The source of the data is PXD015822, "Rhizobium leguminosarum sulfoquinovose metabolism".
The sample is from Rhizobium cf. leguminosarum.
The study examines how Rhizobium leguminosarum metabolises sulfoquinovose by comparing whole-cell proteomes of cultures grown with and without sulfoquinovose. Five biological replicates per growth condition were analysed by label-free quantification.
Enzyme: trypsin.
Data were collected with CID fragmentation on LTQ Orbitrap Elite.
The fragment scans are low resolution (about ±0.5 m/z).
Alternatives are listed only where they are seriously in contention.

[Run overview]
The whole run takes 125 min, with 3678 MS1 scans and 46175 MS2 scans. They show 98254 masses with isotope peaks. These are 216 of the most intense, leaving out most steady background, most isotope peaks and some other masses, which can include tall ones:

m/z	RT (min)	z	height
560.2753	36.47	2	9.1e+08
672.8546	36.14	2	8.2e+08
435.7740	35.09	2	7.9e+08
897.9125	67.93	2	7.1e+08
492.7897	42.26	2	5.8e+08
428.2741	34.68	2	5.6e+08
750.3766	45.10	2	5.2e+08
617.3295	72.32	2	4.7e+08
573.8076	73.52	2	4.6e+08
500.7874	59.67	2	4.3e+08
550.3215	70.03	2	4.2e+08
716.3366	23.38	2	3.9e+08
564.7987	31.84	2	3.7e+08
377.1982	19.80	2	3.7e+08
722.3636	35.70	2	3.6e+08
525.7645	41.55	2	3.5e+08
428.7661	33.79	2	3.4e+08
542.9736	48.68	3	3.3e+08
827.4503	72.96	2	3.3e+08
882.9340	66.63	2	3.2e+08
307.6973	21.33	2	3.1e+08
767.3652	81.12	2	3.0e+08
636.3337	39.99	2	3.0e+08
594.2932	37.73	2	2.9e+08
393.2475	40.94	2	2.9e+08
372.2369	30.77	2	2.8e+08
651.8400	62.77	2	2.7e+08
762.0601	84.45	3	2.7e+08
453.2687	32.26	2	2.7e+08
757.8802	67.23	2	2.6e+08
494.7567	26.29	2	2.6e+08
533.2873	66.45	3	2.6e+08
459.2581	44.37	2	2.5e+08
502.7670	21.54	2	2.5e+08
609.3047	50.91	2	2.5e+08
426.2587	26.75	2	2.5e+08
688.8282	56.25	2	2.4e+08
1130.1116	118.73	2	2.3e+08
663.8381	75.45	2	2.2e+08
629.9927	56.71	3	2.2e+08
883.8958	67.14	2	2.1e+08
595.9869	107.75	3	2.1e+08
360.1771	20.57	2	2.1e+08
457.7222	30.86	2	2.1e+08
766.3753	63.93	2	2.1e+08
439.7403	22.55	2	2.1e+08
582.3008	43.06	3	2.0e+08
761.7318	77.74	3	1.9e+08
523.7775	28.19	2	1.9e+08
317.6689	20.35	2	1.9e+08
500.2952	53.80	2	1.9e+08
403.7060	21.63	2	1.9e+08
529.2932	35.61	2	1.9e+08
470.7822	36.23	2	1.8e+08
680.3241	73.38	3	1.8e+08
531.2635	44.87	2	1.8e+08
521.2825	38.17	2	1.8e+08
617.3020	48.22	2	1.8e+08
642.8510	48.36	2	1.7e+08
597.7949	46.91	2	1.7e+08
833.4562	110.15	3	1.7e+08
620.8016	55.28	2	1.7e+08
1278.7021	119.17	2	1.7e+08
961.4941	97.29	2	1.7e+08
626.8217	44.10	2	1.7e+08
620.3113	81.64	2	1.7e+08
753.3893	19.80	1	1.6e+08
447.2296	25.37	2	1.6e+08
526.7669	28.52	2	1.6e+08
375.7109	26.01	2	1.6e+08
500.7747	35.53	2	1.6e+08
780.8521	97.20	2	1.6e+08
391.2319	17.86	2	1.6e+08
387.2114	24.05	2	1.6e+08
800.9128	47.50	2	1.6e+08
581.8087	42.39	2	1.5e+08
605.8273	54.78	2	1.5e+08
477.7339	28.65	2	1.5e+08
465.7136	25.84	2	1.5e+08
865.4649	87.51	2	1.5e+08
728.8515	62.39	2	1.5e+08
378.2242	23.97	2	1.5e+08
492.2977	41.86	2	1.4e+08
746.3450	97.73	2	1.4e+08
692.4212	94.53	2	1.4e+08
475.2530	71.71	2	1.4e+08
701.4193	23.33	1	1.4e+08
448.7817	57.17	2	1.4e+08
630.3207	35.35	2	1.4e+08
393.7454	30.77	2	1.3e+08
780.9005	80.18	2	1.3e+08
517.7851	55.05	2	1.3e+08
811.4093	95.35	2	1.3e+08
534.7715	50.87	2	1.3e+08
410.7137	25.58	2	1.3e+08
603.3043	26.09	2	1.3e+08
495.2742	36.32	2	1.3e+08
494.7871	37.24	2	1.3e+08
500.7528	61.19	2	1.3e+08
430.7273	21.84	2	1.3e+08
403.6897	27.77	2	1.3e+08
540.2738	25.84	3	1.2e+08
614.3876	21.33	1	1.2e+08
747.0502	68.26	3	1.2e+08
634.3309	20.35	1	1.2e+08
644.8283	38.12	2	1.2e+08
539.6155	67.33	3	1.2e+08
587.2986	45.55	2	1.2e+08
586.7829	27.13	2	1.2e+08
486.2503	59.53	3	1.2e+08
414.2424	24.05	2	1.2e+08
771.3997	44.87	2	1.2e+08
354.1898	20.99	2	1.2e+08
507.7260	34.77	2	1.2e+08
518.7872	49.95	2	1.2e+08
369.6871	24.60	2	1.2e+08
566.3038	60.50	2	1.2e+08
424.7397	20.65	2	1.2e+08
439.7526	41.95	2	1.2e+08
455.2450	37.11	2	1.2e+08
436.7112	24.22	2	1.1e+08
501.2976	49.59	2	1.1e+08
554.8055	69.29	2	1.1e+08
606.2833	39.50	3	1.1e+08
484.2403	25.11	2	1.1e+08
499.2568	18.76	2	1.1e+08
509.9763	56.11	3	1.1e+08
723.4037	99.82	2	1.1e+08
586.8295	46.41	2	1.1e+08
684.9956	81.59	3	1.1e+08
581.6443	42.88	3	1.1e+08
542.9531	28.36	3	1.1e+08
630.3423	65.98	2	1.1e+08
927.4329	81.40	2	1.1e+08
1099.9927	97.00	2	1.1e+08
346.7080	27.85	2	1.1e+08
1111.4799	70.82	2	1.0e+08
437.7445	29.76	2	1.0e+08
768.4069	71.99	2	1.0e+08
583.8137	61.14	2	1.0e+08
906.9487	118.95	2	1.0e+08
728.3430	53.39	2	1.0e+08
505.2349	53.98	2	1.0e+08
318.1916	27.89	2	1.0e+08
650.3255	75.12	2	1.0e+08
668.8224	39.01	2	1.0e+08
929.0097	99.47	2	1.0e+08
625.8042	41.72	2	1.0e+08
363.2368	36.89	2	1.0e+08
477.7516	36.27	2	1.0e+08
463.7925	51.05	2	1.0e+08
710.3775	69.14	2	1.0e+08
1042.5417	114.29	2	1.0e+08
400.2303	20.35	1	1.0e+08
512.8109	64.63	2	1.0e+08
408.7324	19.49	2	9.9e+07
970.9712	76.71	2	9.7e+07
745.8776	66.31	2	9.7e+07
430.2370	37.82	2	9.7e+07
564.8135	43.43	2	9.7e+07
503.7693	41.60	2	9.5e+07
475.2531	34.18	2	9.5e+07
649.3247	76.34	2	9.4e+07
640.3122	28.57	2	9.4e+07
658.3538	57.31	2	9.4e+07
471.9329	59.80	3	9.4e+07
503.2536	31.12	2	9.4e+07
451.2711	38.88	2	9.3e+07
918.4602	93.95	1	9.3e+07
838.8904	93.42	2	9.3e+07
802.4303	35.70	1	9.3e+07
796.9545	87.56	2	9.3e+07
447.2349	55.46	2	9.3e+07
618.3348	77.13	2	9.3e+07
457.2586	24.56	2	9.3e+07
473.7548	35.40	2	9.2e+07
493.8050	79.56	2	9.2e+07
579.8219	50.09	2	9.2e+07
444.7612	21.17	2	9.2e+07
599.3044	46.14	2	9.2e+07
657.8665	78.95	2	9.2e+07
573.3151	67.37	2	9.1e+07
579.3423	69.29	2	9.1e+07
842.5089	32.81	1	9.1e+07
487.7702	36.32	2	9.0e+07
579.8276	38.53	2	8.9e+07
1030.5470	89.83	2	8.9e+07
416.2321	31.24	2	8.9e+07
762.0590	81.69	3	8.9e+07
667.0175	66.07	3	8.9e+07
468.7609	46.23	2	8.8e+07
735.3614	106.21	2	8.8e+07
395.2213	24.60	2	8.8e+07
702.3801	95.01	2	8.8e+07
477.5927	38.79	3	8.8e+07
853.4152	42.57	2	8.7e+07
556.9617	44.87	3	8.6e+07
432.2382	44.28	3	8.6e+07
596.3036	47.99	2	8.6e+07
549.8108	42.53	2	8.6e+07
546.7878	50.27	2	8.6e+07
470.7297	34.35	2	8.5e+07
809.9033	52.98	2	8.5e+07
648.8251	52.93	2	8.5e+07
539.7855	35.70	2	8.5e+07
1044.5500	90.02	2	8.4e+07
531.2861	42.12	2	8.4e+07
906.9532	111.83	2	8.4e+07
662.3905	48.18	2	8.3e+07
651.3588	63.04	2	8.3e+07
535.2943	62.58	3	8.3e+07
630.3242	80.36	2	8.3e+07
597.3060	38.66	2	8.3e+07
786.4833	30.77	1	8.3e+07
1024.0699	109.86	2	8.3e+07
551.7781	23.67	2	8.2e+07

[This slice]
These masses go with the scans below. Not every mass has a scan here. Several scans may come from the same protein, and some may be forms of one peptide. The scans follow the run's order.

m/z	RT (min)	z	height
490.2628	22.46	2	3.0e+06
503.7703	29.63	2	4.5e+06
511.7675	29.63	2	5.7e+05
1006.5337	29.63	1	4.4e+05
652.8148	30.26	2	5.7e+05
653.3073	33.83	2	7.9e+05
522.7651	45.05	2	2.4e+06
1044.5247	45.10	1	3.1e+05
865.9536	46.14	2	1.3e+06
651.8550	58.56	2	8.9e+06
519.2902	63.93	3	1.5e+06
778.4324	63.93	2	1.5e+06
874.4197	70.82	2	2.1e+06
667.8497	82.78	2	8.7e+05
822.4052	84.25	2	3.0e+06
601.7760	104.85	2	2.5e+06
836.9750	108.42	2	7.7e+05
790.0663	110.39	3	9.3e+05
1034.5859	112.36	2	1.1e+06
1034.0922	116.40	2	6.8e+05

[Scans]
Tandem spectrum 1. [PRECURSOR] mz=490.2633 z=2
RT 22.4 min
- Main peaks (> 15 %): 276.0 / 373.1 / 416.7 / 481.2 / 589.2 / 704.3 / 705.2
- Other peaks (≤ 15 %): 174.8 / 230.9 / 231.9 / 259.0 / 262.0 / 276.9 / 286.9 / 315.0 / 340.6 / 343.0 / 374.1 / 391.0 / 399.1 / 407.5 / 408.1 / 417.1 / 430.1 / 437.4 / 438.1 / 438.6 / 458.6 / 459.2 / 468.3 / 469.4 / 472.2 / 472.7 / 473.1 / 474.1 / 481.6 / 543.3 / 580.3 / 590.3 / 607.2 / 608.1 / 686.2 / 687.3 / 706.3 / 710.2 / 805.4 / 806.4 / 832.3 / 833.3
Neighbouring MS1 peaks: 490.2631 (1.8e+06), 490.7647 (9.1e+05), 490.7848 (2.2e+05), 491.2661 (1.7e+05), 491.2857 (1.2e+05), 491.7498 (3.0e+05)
Interpretation: FKDTDVVR
Certainty: 99%
Peak labels: y1 174.8 | y5 589.2 | y6 704.3 | y7²⁺ 416.7 | b2 276.0 | b3 391.0 | b5 607.2 | b7 805.4 | y6-H2O 686.2 | y3 or b3-H2O 373.1 | precursor-H2O²⁺ 481.2 | y5 13C 590.3 | b5 13C 608.1 | y6-H2O 13C 687.3 | y6 13C 705.2

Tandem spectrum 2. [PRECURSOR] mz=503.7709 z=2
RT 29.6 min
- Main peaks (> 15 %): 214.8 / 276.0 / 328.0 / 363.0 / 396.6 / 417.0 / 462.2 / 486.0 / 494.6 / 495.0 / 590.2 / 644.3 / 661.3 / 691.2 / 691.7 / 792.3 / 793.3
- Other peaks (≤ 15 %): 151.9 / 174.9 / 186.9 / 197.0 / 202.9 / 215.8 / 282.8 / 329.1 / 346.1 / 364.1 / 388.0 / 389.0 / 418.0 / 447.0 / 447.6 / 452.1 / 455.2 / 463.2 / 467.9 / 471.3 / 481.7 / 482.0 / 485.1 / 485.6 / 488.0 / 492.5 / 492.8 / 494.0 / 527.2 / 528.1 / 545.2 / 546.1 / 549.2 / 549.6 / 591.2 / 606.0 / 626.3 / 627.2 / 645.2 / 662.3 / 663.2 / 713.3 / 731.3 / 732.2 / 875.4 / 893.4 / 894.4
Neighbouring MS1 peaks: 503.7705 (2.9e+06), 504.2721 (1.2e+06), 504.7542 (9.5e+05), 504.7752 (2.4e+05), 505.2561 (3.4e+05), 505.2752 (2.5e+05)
Interpretation: LTMAQVSTR
Certainty: 99%
Peak labels: y2 276.0 | y3 363.0 | y4 462.2 | y5 590.2 | y6 661.3 | y7 792.3 | y7²⁺ 396.6 | y8 893.4 | y8²⁺ 447.0 | b4 417.0 | b5 545.2 | b6 644.3 | b7 731.3 | y8-H2O 875.4 | b2-H2O 197.0 | b3-H2O 328.0 | b5-H2O 527.2 | b6-NH3 627.2 | b7-H2O 713.3 | precursor-H2O²⁺ 494.6 | y3 13C 364.1 | b4 13C 418.0 | y4 13C 463.2 | y5 13C 591.2 | b6 13C 645.2 | y6 13C 662.3 | y7 13C 793.3 | y8 13C 894.4

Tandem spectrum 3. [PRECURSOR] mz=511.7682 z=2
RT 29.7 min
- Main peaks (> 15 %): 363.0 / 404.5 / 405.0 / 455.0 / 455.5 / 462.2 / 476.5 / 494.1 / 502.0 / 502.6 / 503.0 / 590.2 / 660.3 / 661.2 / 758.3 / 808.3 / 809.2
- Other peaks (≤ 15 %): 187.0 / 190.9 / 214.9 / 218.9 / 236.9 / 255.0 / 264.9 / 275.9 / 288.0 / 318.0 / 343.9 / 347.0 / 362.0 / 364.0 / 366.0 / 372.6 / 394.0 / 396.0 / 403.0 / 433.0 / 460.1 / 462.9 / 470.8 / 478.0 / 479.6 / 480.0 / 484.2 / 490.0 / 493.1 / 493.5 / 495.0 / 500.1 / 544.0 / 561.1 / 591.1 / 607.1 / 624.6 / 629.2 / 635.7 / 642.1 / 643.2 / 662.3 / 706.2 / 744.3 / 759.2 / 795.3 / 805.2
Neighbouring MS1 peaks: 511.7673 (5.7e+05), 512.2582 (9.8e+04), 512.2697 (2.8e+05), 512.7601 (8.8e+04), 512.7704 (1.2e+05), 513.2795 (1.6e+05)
Compared with scan 2, this peptide measures about 15.99 Da heavier. The peaks in common include that scan's y2, y3, y4, y5 and y6. Moved by the same mass, divided by the ion's charge: that scan's b4 to 433.0, b5 to 561.1, b6 to 660.3, y7 to 808.3, y7²⁺ to 404.5.
Interpretation: LTM[Oxidation]AQVSTR
Certainty: 99%
Peak labels: y2 275.9 | y3 363.0 | y4 462.2 | y5 590.2 | y6 661.2 | y7 808.3 | y7²⁺ 404.5 | y8²⁺ 455.0 | b3 362.0 | b4 433.0 | b5 561.1 | b6 660.3 | a2 187.0 | precursor-H2O²⁺ 502.6 | y3 13C 364.0 | y5 13C 591.1 | y6 13C 662.3 | y7 13C 809.2

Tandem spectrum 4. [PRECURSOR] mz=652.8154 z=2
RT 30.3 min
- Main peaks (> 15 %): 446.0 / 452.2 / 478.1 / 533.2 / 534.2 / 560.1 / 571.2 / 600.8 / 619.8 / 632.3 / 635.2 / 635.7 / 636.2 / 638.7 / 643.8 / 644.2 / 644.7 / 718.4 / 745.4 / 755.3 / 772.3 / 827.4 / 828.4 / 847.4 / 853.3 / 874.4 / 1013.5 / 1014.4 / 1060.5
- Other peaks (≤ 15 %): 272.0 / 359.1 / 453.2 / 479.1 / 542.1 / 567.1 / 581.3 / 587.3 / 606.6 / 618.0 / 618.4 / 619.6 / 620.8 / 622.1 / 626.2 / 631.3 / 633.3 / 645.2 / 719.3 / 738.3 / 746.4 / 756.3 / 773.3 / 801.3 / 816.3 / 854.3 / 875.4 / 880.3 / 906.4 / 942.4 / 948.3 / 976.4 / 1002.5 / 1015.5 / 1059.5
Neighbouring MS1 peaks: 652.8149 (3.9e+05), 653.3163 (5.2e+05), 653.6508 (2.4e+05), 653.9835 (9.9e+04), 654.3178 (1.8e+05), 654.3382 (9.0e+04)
Interpretation: MNGQELVSSSPR
Certainty: 99%
Peak labels: y2 272.0 | y3 359.1 | y4 446.0 | y5 533.2 | y6 632.3 | y7 745.4 | y8 874.4 | y9 1002.5 | y10 1059.5 | y11²⁺ 587.3 | b5 560.1 | b7 772.3 | b5-H2O 542.1 | b7-NH3 755.3 | precursor-H2O²⁺ 643.8 | y5 13C 534.2 | y6 13C 633.3 | y7 13C 746.4 | b7-NH3 13C 756.3 | b7 13C 773.3 | y8 13C 875.4

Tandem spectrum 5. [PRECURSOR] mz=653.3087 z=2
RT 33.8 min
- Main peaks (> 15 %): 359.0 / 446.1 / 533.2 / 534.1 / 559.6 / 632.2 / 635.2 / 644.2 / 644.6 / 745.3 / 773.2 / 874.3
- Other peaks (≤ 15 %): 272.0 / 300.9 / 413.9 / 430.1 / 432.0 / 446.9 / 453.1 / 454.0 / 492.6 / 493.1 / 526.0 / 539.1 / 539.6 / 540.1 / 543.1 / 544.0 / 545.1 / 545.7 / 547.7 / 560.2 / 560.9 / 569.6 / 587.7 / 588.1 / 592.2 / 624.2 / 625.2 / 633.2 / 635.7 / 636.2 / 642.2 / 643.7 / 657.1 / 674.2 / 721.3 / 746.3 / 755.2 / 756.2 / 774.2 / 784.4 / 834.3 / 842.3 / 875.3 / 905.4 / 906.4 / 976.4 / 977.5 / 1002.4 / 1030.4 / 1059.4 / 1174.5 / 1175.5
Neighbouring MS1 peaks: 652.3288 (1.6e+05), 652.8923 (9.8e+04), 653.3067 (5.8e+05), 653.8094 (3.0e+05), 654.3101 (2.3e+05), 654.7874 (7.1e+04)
Relative to scan 4, this peptide measures about 0.99 Da heavier. Shared peaks include that scan's y4, y5, y6, y7, y8, y9, y10 and y11²⁺.
Interpretation: MN[Deamidated]GQELVSSSPR
Certainty: 99%
Peak labels: y2 272.0 | y3 359.0 | y4 446.1 | y5 533.2 | y6 632.2 | y7 745.3 | y8 874.3 | y9 1002.4 | y10 1059.4 | y11 1174.5 | y11²⁺ 587.7 | b4 432.0 | b6 674.2 | b7 773.2 | b4-H2O 413.9 | b5-H2O 543.1 | b6-NH3 657.1 | b7-H2O 755.2 | b8-H2O 842.3 | precursor-H2O²⁺ 644.2 | y5 13C 534.1 | y6 13C 633.2 | y7 13C 746.3 | b7 13C 774.2 | y8 13C 875.3 | y11 13C 1175.5

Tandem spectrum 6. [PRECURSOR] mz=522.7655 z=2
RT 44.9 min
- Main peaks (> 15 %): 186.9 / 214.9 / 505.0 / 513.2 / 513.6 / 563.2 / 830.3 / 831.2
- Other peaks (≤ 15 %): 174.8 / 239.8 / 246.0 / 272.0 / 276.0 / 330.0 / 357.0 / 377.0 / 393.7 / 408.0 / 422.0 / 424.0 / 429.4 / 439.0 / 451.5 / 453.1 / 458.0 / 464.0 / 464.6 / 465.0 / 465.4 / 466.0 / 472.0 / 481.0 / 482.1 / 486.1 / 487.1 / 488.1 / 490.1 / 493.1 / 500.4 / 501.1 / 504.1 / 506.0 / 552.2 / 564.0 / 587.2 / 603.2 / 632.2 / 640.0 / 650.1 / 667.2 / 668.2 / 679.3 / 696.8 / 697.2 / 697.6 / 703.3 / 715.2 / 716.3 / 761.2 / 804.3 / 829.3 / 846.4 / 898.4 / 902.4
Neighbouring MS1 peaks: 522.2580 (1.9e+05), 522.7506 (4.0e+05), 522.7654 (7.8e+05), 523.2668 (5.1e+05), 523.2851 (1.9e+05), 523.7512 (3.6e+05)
Interpretation: TLDYLYEK
Certainty: 99%
Peak labels: y2 276.0 | y3 439.0 | y4 552.2 | y5 715.2 | y6 830.3 | b2 214.9 | b3 330.0 | b4 493.1 | b7 898.4 | y5-H2O 697.2 | a2 186.9 | precursor-H2O²⁺ 513.6 | y5 13C 716.3 | y6 13C 831.2

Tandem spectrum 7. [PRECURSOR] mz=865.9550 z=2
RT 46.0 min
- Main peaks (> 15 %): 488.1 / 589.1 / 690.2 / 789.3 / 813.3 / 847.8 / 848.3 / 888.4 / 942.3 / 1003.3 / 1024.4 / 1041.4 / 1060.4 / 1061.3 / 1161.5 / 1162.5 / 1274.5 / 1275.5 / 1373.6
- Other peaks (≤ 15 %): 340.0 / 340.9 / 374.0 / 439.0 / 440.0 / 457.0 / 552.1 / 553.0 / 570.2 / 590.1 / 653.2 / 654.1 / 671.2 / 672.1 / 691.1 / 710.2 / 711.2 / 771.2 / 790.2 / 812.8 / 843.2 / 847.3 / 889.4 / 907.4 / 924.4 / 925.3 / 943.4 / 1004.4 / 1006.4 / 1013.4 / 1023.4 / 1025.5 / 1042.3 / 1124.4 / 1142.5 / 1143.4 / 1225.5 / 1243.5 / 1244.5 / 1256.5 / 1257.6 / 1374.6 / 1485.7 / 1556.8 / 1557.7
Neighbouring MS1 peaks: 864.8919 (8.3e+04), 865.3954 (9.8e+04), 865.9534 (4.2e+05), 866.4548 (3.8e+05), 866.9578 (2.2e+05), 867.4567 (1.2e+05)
Interpretation: GNSVVITGDVVTTNQAR
Certainty: 99%
Peak labels: y3 374.0 | y4 488.1 | y5 589.1 | y6 690.2 | y7 789.3 | y8 888.4 | y9 1003.3 | y10 1060.4 | y11 1161.5 | y12 1274.5 | y13 1373.6 | b5 457.0 | b6 570.2 | b7 671.2 | b9 843.2 | b10 942.3 | b11 1041.4 | b12 1142.5 | b13 1243.5 | b15 1485.7 | b16 1556.8 | y12-H2O 1256.5 | b4-H2O 340.0 | b5-H2O 439.0 | b5-NH3 440.0 | b6-H2O 552.1 | b6-NH3 553.0 | b7-H2O 653.2 | b7-NH3 654.1 | b8-H2O 710.2 | b8-NH3 711.2 | b10-H2O 924.4 | b11-H2O 1023.4 | b11-NH3 1024.4 | b12-H2O 1124.4 | b13-H2O 1225.5 | a11 1013.4 | y5 13C 590.1 | y6 13C 691.1 | y7 13C 790.2 | y8 13C 889.4 | b10 13C 943.4 | y9 13C 1004.4 | b11-NH3 13C 1025.5 | b11 13C 1042.3 | y10 13C 1061.3 | b12 13C 1143.4 | y11 13C 1162.5 | b13 13C 1244.5 | y12 13C 1275.5 | y13 13C 1374.6

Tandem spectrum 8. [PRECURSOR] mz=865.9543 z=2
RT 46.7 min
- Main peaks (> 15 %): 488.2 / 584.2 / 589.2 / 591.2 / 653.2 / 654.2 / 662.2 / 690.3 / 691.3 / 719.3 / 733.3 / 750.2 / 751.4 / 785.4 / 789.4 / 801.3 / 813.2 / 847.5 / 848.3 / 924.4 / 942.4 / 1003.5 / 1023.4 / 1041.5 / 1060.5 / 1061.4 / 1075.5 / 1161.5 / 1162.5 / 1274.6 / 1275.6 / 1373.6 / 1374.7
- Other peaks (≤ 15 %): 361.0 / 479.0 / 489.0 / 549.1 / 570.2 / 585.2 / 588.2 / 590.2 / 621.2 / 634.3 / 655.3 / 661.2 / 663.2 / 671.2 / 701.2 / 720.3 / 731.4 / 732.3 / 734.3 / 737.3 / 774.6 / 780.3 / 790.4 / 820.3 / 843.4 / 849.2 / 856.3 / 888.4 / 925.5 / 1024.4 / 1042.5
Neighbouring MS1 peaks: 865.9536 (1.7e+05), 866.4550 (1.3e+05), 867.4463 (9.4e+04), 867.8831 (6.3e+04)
The same precursor as scan 7. The peaks in common include that scan's y6, y7, y8, y9, y10, y11, y12 and y13.
Interpretation: GNSVVITGDVVTTNQAR
Certainty: 99%
Peak labels: y4 488.2 | y5 589.2 | y6 690.3 | y7 789.4 | y8 888.4 | y9 1003.5 | y10 1060.5 | y11 1161.5 | y12 1274.6 | y13 1373.6 | b6 570.2 | b7 671.2 | b9 843.4 | b10 942.4 | b11 1041.5 | b7-H2O 653.2 | b10-H2O 924.4 | b11-H2O 1023.4 | y4 13C 489.0 | y5 13C 590.2 | y6 13C 691.3 | y7 13C 790.4 | b10-H2O 13C 925.5 | b11-H2O 13C 1024.4 | y10 13C 1061.4 | y11 13C 1162.5 | y12 13C 1275.6 | y13 13C 1374.7

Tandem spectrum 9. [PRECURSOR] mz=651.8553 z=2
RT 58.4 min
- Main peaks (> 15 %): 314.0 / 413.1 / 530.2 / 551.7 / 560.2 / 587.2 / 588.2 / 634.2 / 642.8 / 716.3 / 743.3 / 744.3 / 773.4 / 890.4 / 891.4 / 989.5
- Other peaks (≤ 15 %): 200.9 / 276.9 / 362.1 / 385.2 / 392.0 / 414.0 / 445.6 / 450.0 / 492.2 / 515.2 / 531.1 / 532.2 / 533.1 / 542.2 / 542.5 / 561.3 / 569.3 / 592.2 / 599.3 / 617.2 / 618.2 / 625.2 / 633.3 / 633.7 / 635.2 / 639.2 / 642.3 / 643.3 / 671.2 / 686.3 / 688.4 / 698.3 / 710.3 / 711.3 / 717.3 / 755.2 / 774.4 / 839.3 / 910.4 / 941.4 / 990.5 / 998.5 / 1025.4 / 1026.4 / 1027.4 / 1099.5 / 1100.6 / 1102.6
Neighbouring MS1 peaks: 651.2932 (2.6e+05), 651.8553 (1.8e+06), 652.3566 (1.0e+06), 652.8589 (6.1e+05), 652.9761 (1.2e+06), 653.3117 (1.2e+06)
Interpretation: AELVFGVGPAGTGK
Certainty: 99%
Peak labels: y4 362.1 | y6 530.2 | y7 587.2 | y8 686.3 | y9 743.3 | y10 890.4 | y10²⁺ 445.6 | y11 989.5 | y12 1102.6 | y12²⁺ 551.7 | b2 200.9 | b3 314.0 | b4 413.1 | b5 560.2 | b6 617.2 | b7 716.3 | b8 773.4 | b10 941.4 | b11 998.5 | b12 1099.5 | y7-H2O 569.3 | b5-H2O 542.2 | b6-H2O 599.3 | b7-H2O 698.3 | b8-H2O 755.2 | a4 385.2 | a5 532.2 | precursor-H2O²⁺ 642.8 | b4 13C 414.0 | y6 13C 531.1 | b5 13C 561.3 | y7 13C 588.2 | b6 13C 618.2 | b7 13C 717.3 | y9 13C 744.3 | b8 13C 774.4 | y10 13C 891.4 | y11 13C 990.5 | b12 13C 1100.6

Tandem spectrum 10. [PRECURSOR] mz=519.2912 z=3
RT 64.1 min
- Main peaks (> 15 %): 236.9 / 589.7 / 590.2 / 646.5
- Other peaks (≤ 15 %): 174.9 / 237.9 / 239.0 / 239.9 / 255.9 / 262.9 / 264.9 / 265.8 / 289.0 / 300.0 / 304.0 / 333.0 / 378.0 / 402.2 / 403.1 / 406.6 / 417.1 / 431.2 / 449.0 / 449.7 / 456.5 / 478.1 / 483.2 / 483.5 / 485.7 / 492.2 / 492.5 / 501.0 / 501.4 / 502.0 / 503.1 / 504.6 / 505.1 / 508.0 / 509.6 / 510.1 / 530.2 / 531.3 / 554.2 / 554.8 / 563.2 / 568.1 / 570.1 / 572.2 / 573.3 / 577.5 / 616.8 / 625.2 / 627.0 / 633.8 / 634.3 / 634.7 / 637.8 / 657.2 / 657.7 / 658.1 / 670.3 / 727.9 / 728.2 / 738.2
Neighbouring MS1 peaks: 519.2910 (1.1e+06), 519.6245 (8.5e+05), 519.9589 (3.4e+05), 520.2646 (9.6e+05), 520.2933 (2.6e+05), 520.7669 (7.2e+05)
Interpretation: TYLAVAHAAQLLER
Certainty: 99%
Peak labels: y2 304.0 | y3 417.1 | y10²⁺ 554.2 | y11²⁺ 589.7 | y12²⁺ 646.5 | y13²⁺ 727.9 | b2 264.9 | b3 378.0 | b4 449.0 | b7-H2O 738.2 | a2 236.9

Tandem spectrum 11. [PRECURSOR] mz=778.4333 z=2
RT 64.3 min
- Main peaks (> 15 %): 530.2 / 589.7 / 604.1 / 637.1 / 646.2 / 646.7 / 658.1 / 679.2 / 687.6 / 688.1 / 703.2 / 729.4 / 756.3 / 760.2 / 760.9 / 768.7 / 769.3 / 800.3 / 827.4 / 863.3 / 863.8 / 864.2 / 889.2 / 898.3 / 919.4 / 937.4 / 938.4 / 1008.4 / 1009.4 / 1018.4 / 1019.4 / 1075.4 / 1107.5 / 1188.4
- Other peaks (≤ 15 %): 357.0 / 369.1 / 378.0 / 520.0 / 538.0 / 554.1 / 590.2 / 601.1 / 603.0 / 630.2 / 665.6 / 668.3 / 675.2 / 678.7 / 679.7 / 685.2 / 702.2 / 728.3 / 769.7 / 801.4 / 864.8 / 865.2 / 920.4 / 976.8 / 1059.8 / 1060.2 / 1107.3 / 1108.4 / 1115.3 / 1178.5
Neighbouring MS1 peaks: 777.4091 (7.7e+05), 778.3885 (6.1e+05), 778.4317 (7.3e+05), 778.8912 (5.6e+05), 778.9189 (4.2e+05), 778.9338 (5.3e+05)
The same neutral mass as scan 10, in a different charge state and at about the same time. The peaks in common include scan 10's b3, y11²⁺ and y12²⁺.
Interpretation: TYLAVAHAAQLLER
Certainty: 99%
Peak labels: y5 658.1 | y6 729.4 | y7 800.3 | y8 937.4 | y9 1008.4 | y10 1107.5 | y11 1178.5 | y11²⁺ 589.7 | y12²⁺ 646.2 | b3 378.0 | b7 756.3 | b8 827.4 | b9 898.3 | y4 or b5-H2O 530.2 | a7 or y13²⁺ 728.3 | precursor-H2O²⁺ 769.3 | y7 13C 801.4 | y8 13C 938.4 | y9 13C 1009.4 | y10 13C 1108.4

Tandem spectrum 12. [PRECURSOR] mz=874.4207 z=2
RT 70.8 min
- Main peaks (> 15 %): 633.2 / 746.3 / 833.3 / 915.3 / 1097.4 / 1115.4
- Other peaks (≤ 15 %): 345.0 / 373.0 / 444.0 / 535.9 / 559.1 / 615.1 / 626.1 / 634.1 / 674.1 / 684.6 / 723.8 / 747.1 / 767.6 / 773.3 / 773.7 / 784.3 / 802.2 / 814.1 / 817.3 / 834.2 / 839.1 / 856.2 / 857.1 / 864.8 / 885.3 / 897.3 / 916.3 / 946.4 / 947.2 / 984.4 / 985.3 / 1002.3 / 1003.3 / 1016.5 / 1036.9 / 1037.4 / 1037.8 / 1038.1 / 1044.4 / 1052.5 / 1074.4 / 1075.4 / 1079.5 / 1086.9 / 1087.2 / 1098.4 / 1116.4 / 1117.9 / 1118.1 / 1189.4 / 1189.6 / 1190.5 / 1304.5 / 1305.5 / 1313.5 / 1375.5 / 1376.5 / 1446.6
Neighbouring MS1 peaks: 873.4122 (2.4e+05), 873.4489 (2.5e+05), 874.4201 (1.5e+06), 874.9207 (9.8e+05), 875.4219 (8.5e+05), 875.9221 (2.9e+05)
Interpretation: MAVAADDQLSLPTMER
Certainty: 99%
Peak labels: y5 633.2 | y6 746.3 | y7 833.3 | y8 946.4 | y9 1074.4 | y10 1189.4 | y11 1304.5 | y12 1375.5 | y13 1446.6 | y13²⁺ 723.8 | y14²⁺ 773.3 | b4 373.0 | b6 559.1 | b7 674.1 | b8 802.2 | b9 915.3 | b10 1002.3 | b11 1115.4 | b13 1313.5 | b8-H2O 784.3 | b9-H2O 897.3 | b10-H2O 984.4 | b11-H2O 1097.4 | a4 345.0 | y5 13C 634.1 | y6 13C 747.1 | y7 13C 834.2 | b9 13C 916.3 | y8 13C 947.2 | b10 13C 1003.3 | y9 13C 1075.4 | b11 13C 1116.4 | y11 13C 1305.5 | y12 13C 1376.5

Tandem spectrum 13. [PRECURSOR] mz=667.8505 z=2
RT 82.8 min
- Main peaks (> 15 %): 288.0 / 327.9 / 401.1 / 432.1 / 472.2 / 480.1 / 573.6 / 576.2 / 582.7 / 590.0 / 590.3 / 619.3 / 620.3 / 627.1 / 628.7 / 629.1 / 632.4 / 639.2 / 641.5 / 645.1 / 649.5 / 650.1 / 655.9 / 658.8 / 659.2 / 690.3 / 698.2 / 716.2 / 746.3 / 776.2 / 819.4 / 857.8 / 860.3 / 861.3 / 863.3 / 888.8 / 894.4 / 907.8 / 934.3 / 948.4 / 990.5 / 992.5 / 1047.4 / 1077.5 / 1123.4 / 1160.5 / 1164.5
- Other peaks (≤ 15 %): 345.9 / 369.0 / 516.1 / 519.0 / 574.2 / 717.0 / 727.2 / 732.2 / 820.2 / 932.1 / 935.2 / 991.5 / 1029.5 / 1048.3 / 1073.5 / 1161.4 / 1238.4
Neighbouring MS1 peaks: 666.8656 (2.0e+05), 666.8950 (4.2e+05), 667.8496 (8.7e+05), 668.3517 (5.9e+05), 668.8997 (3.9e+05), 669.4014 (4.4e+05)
Interpretation: GLSEEEAFALLR
Certainty: 99%
Peak labels: y2 288.0 | y3 401.1 | y4 472.2 | y5 619.3 | y6 690.3 | y6²⁺ 345.9 | y7 819.4 | y8 948.4 | y9 1077.5 | y10 1164.5 | y10²⁺ 582.7 | y11²⁺ 639.2 | b5 516.1 | b6 645.1 | b7 716.2 | b8 863.3 | b9 934.3 | b10 1047.4 | b11 1160.5 | b4-H2O 369.0 | b6-H2O 627.1 | b7-H2O 698.2 | b10-H2O 1029.5 | precursor-H2O²⁺ 658.8 | y5 13C 620.3 | y7 13C 820.2 | b9 13C 935.2 | b10 13C 1048.3 | b11 13C 1161.4

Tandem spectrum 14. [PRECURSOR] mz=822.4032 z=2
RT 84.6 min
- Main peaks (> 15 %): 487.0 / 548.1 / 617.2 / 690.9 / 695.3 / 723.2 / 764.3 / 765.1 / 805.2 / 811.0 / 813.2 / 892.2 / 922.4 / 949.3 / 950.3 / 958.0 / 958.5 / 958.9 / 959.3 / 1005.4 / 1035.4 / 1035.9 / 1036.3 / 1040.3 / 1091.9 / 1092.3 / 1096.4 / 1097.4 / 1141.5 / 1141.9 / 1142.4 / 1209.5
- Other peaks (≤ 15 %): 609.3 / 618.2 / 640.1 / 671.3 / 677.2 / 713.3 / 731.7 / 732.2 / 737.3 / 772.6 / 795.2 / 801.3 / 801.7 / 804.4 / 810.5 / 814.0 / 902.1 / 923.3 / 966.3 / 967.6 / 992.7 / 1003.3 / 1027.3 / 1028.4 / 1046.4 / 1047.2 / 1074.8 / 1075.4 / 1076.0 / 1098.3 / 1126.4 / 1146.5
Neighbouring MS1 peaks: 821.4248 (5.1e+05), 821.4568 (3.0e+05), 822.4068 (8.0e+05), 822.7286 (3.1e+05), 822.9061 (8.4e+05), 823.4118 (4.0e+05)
Interpretation: FASELFGQFDQNLK
Certainty: 99%
Peak labels: y5 617.2 | y6 764.3 | y7 892.2 | y8 949.3 | y9 1096.4 | y10 1209.5 | y12²⁺ 713.3 | b5 548.1 | b6 695.3 | b9 1027.3 | b10 1142.4 | b6-H2O 677.2 | precursor-H2O²⁺ 813.2 | y5 13C 618.2 | y8 13C 950.3 | b9 13C 1028.4 | y9 13C 1097.4

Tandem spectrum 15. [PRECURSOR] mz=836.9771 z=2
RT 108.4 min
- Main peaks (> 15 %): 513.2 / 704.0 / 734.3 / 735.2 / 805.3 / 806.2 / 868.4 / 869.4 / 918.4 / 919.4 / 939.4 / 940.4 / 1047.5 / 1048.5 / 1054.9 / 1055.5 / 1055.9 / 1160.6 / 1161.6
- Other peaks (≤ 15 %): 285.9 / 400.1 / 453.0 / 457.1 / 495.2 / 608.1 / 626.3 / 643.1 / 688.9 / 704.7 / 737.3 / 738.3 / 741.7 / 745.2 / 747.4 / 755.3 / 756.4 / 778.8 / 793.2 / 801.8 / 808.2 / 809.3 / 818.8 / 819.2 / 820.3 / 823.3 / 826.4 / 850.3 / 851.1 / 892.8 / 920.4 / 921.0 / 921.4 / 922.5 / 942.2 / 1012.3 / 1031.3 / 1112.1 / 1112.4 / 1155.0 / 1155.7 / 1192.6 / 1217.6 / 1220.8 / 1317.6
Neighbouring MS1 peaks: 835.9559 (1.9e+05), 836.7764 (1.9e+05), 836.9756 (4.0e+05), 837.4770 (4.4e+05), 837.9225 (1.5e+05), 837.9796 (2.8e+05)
Interpretation: AITAGVIEIAPLAFMR
Certainty: 99%
Peak labels: y3 453.0 | y6 734.3 | y7 805.3 | y8 918.4 | y9 1047.5 | y10 1160.6 | b3 285.9 | b6 513.2 | b7 626.3 | b8 755.3 | b9 868.4 | b10 939.4 | b13 1220.8 | b6-H2O 495.2 | b7-H2O 608.1 | b8-H2O 737.3 | b9-H2O 850.3 | b10-H2O 921.4 | a13 1192.6 | y6 13C 735.2 | b8 13C 756.4 | y7 13C 806.2 | b9-H2O 13C 851.1 | b9 13C 869.4 | y8 13C 919.4 | b10-H2O 13C 922.5 | b10 13C 940.4 | y9 13C 1048.5 | y10 13C 1161.6

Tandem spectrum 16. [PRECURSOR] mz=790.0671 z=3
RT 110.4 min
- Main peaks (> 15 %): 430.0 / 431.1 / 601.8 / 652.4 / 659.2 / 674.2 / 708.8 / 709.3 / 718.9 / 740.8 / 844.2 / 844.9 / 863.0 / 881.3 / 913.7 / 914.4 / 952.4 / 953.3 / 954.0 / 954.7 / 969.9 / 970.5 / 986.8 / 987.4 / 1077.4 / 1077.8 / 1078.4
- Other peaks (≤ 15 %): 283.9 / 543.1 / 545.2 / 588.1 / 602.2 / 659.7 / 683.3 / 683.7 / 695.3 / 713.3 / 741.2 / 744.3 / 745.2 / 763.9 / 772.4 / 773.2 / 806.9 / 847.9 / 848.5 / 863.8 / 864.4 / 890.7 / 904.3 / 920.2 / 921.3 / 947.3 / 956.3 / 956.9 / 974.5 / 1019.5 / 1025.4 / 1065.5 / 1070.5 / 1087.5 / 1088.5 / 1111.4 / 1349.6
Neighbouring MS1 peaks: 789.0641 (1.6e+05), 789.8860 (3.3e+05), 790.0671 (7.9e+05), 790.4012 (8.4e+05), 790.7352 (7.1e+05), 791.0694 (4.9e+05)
Interpretation: VDPYLRPLYDALYDMIPADK
Certainty: 99%
Peak labels: y4 430.0 | y5 543.1 | y6 674.2 | y8 952.4 | y9 1065.5 | y15²⁺ 890.7 | y16²⁺ 947.3 | y18²⁺ 1077.8 | y18³⁺ 718.9 | b5 588.1 | b6 744.3 | b11²⁺ 652.4 | b12²⁺ 708.8 | b14²⁺ 847.9 | b15²⁺ 913.7 | b16²⁺ 969.9 | b19²⁺ 1111.4 | y7-NH3 772.4 | a3 283.9 | y4 13C 431.1 | y8 13C 953.3

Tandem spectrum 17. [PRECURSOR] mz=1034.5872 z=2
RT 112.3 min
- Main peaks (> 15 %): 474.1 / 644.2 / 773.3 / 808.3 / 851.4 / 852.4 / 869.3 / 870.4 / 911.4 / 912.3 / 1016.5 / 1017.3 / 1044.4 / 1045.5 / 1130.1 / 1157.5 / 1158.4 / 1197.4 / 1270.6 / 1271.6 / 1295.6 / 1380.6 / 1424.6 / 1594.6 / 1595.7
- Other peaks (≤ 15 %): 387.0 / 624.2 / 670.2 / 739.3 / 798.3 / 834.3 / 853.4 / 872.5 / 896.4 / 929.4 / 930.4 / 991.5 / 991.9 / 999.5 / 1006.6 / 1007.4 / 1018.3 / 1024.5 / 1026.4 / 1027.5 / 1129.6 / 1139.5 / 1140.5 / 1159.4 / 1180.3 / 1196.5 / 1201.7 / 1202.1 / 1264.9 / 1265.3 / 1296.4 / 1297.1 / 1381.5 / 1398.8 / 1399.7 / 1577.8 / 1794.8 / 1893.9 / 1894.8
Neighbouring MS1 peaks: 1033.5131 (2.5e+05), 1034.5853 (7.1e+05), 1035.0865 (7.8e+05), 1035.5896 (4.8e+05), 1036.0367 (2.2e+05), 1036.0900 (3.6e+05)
Interpretation: SGLVEALQLLN[Deamidated]GVEGISIVR
Certainty: 98%
Peak labels: y3 387.0 | y4 474.1 | y6 644.2 | y7 773.3 | y8 872.5 | y9 929.4 | y10 1044.4 | y11 1157.5 | y12 1270.6 | y13 1398.8 | b7 670.2 | b8 798.3 | b9 911.4 | b10 1024.5 | b11 1139.5 | b12 1196.5 | b13 1295.6 | b14 1424.6 | b16 1594.6 | b18 1794.8 | b19 1893.9 | y13-H2O 1380.6 | b16-NH3 1577.8 | y10 13C 1045.5 | y11 13C 1158.4 | y12 13C 1271.6 | b13 13C 1296.4 | y13-H2O 13C 1381.5 | y13 13C 1399.7 | b16 13C 1595.7 | b19 13C 1894.8

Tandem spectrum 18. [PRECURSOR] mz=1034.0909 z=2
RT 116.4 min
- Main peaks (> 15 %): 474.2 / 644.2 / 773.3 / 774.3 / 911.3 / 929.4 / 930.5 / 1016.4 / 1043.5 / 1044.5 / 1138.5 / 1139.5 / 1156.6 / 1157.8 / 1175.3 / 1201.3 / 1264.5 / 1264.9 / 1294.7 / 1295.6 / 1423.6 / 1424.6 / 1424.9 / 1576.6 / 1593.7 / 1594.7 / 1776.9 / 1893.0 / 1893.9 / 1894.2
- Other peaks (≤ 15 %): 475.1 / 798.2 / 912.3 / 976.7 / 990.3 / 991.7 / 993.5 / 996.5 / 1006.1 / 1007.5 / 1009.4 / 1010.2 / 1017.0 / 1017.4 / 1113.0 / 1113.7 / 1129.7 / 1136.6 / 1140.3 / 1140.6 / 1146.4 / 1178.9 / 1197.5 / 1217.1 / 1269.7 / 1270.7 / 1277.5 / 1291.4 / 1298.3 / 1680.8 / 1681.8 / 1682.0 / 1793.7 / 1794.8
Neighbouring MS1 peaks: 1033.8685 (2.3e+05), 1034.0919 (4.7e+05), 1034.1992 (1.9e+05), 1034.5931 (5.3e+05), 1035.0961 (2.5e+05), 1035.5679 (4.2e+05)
Relative to scan 17, the neutral mass is about 0.99 Da lighter. Shared peaks include that scan's b8, b9, y4, y6, y7 and y9.
Interpretation: SGLVEALQLLNGVEGISIVR
Certainty: 99%
Peak labels: y4 474.2 | y6 644.2 | y7 773.3 | y9 929.4 | y10 1043.5 | y11 1156.6 | y12 1269.7 | b8 798.2 | b9 911.3 | b11 1138.5 | b13 1294.7 | b14 1423.6 | b16 1593.7 | b17 1680.8 | b19 1893.0 | y11-NH3 1139.5 | b10-NH3 1007.5 | b18-NH3 1776.9 | a10 996.5 | y4 13C 475.1 | b9 13C 912.3 | y12 13C 1270.7 | b13 13C 1295.6

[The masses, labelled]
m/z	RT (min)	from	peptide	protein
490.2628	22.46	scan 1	FKDTDVVR	PhoH-like protein (A0AAE2MF31)
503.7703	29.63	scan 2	LTMAQVSTR	PhoH-like protein (A0AAE2MF31)
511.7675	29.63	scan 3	LTM[Oxidation]AQVSTR	PhoH-like protein (A0AAE2MF31)
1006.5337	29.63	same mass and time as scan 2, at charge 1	LTMAQVSTR	PhoH-like protein (A0AAE2MF31)
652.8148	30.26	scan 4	MNGQELVSSSPR	PhoH-like protein (A0AAE2MF31)
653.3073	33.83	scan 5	MN[Deamidated]GQELVSSSPR	PhoH-like protein (A0AAE2MF31)
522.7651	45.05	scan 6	TLDYLYEK	PhoH-like protein (A0AAE2MF31)
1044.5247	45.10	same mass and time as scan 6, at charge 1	TLDYLYEK	PhoH-like protein (A0AAE2MF31)
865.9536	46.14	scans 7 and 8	GNSVVITGDVVTTNQAR	PhoH-like protein (A0AAE2MF31)
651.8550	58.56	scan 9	AELVFGVGPAGTGK	PhoH-like protein (A0AAE2MF31)
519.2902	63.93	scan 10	TYLAVAHAAQLLER	PhoH-like protein (A0AAE2MF31)
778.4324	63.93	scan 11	TYLAVAHAAQLLER	PhoH-like protein (A0AAE2MF31)
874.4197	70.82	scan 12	MAVAADDQLSLPTMER	PhoH-like protein (A0AAE2MF31)
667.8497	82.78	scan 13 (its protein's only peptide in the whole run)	GLSEEEAFALLR	ANTAR domain-containing protein (A0A6P0B567) (rests on one peptide)
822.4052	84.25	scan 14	FASELFGQFDQNLK	PhoH-like protein (A0AAE2MF31)
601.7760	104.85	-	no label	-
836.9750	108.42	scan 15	AITAGVIEIAPLAFMR	PhoH-like protein (A0AAE2MF31)
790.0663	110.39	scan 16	VDPYLRPLYDALYDMIPADK	PhoH-like protein (A0AAE2MF31)
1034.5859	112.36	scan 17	SGLVEALQLLN[Deamidated]GVEGISIVR	PhoH-like protein (A0AAE2MF31)
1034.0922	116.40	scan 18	SGLVEALQLLNGVEGISIVR	PhoH-like protein (A0AAE2MF31)

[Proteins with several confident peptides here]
- Scans 1, 2, 3, 4, 5, 6, 7, 8, 9, 10, 11, 12, 14, 15, 16, 17 and 18: 12 peptides of PhoH-like protein (GGE16_000172, A0AAE2MF31, Rhizobium leguminosarum). These scans cover residues 1-12, 33-46, 60-76, 78-85, 103-118, 122-130, 151-178, 208-227, 231-246 and 298-325 of its 350 residues.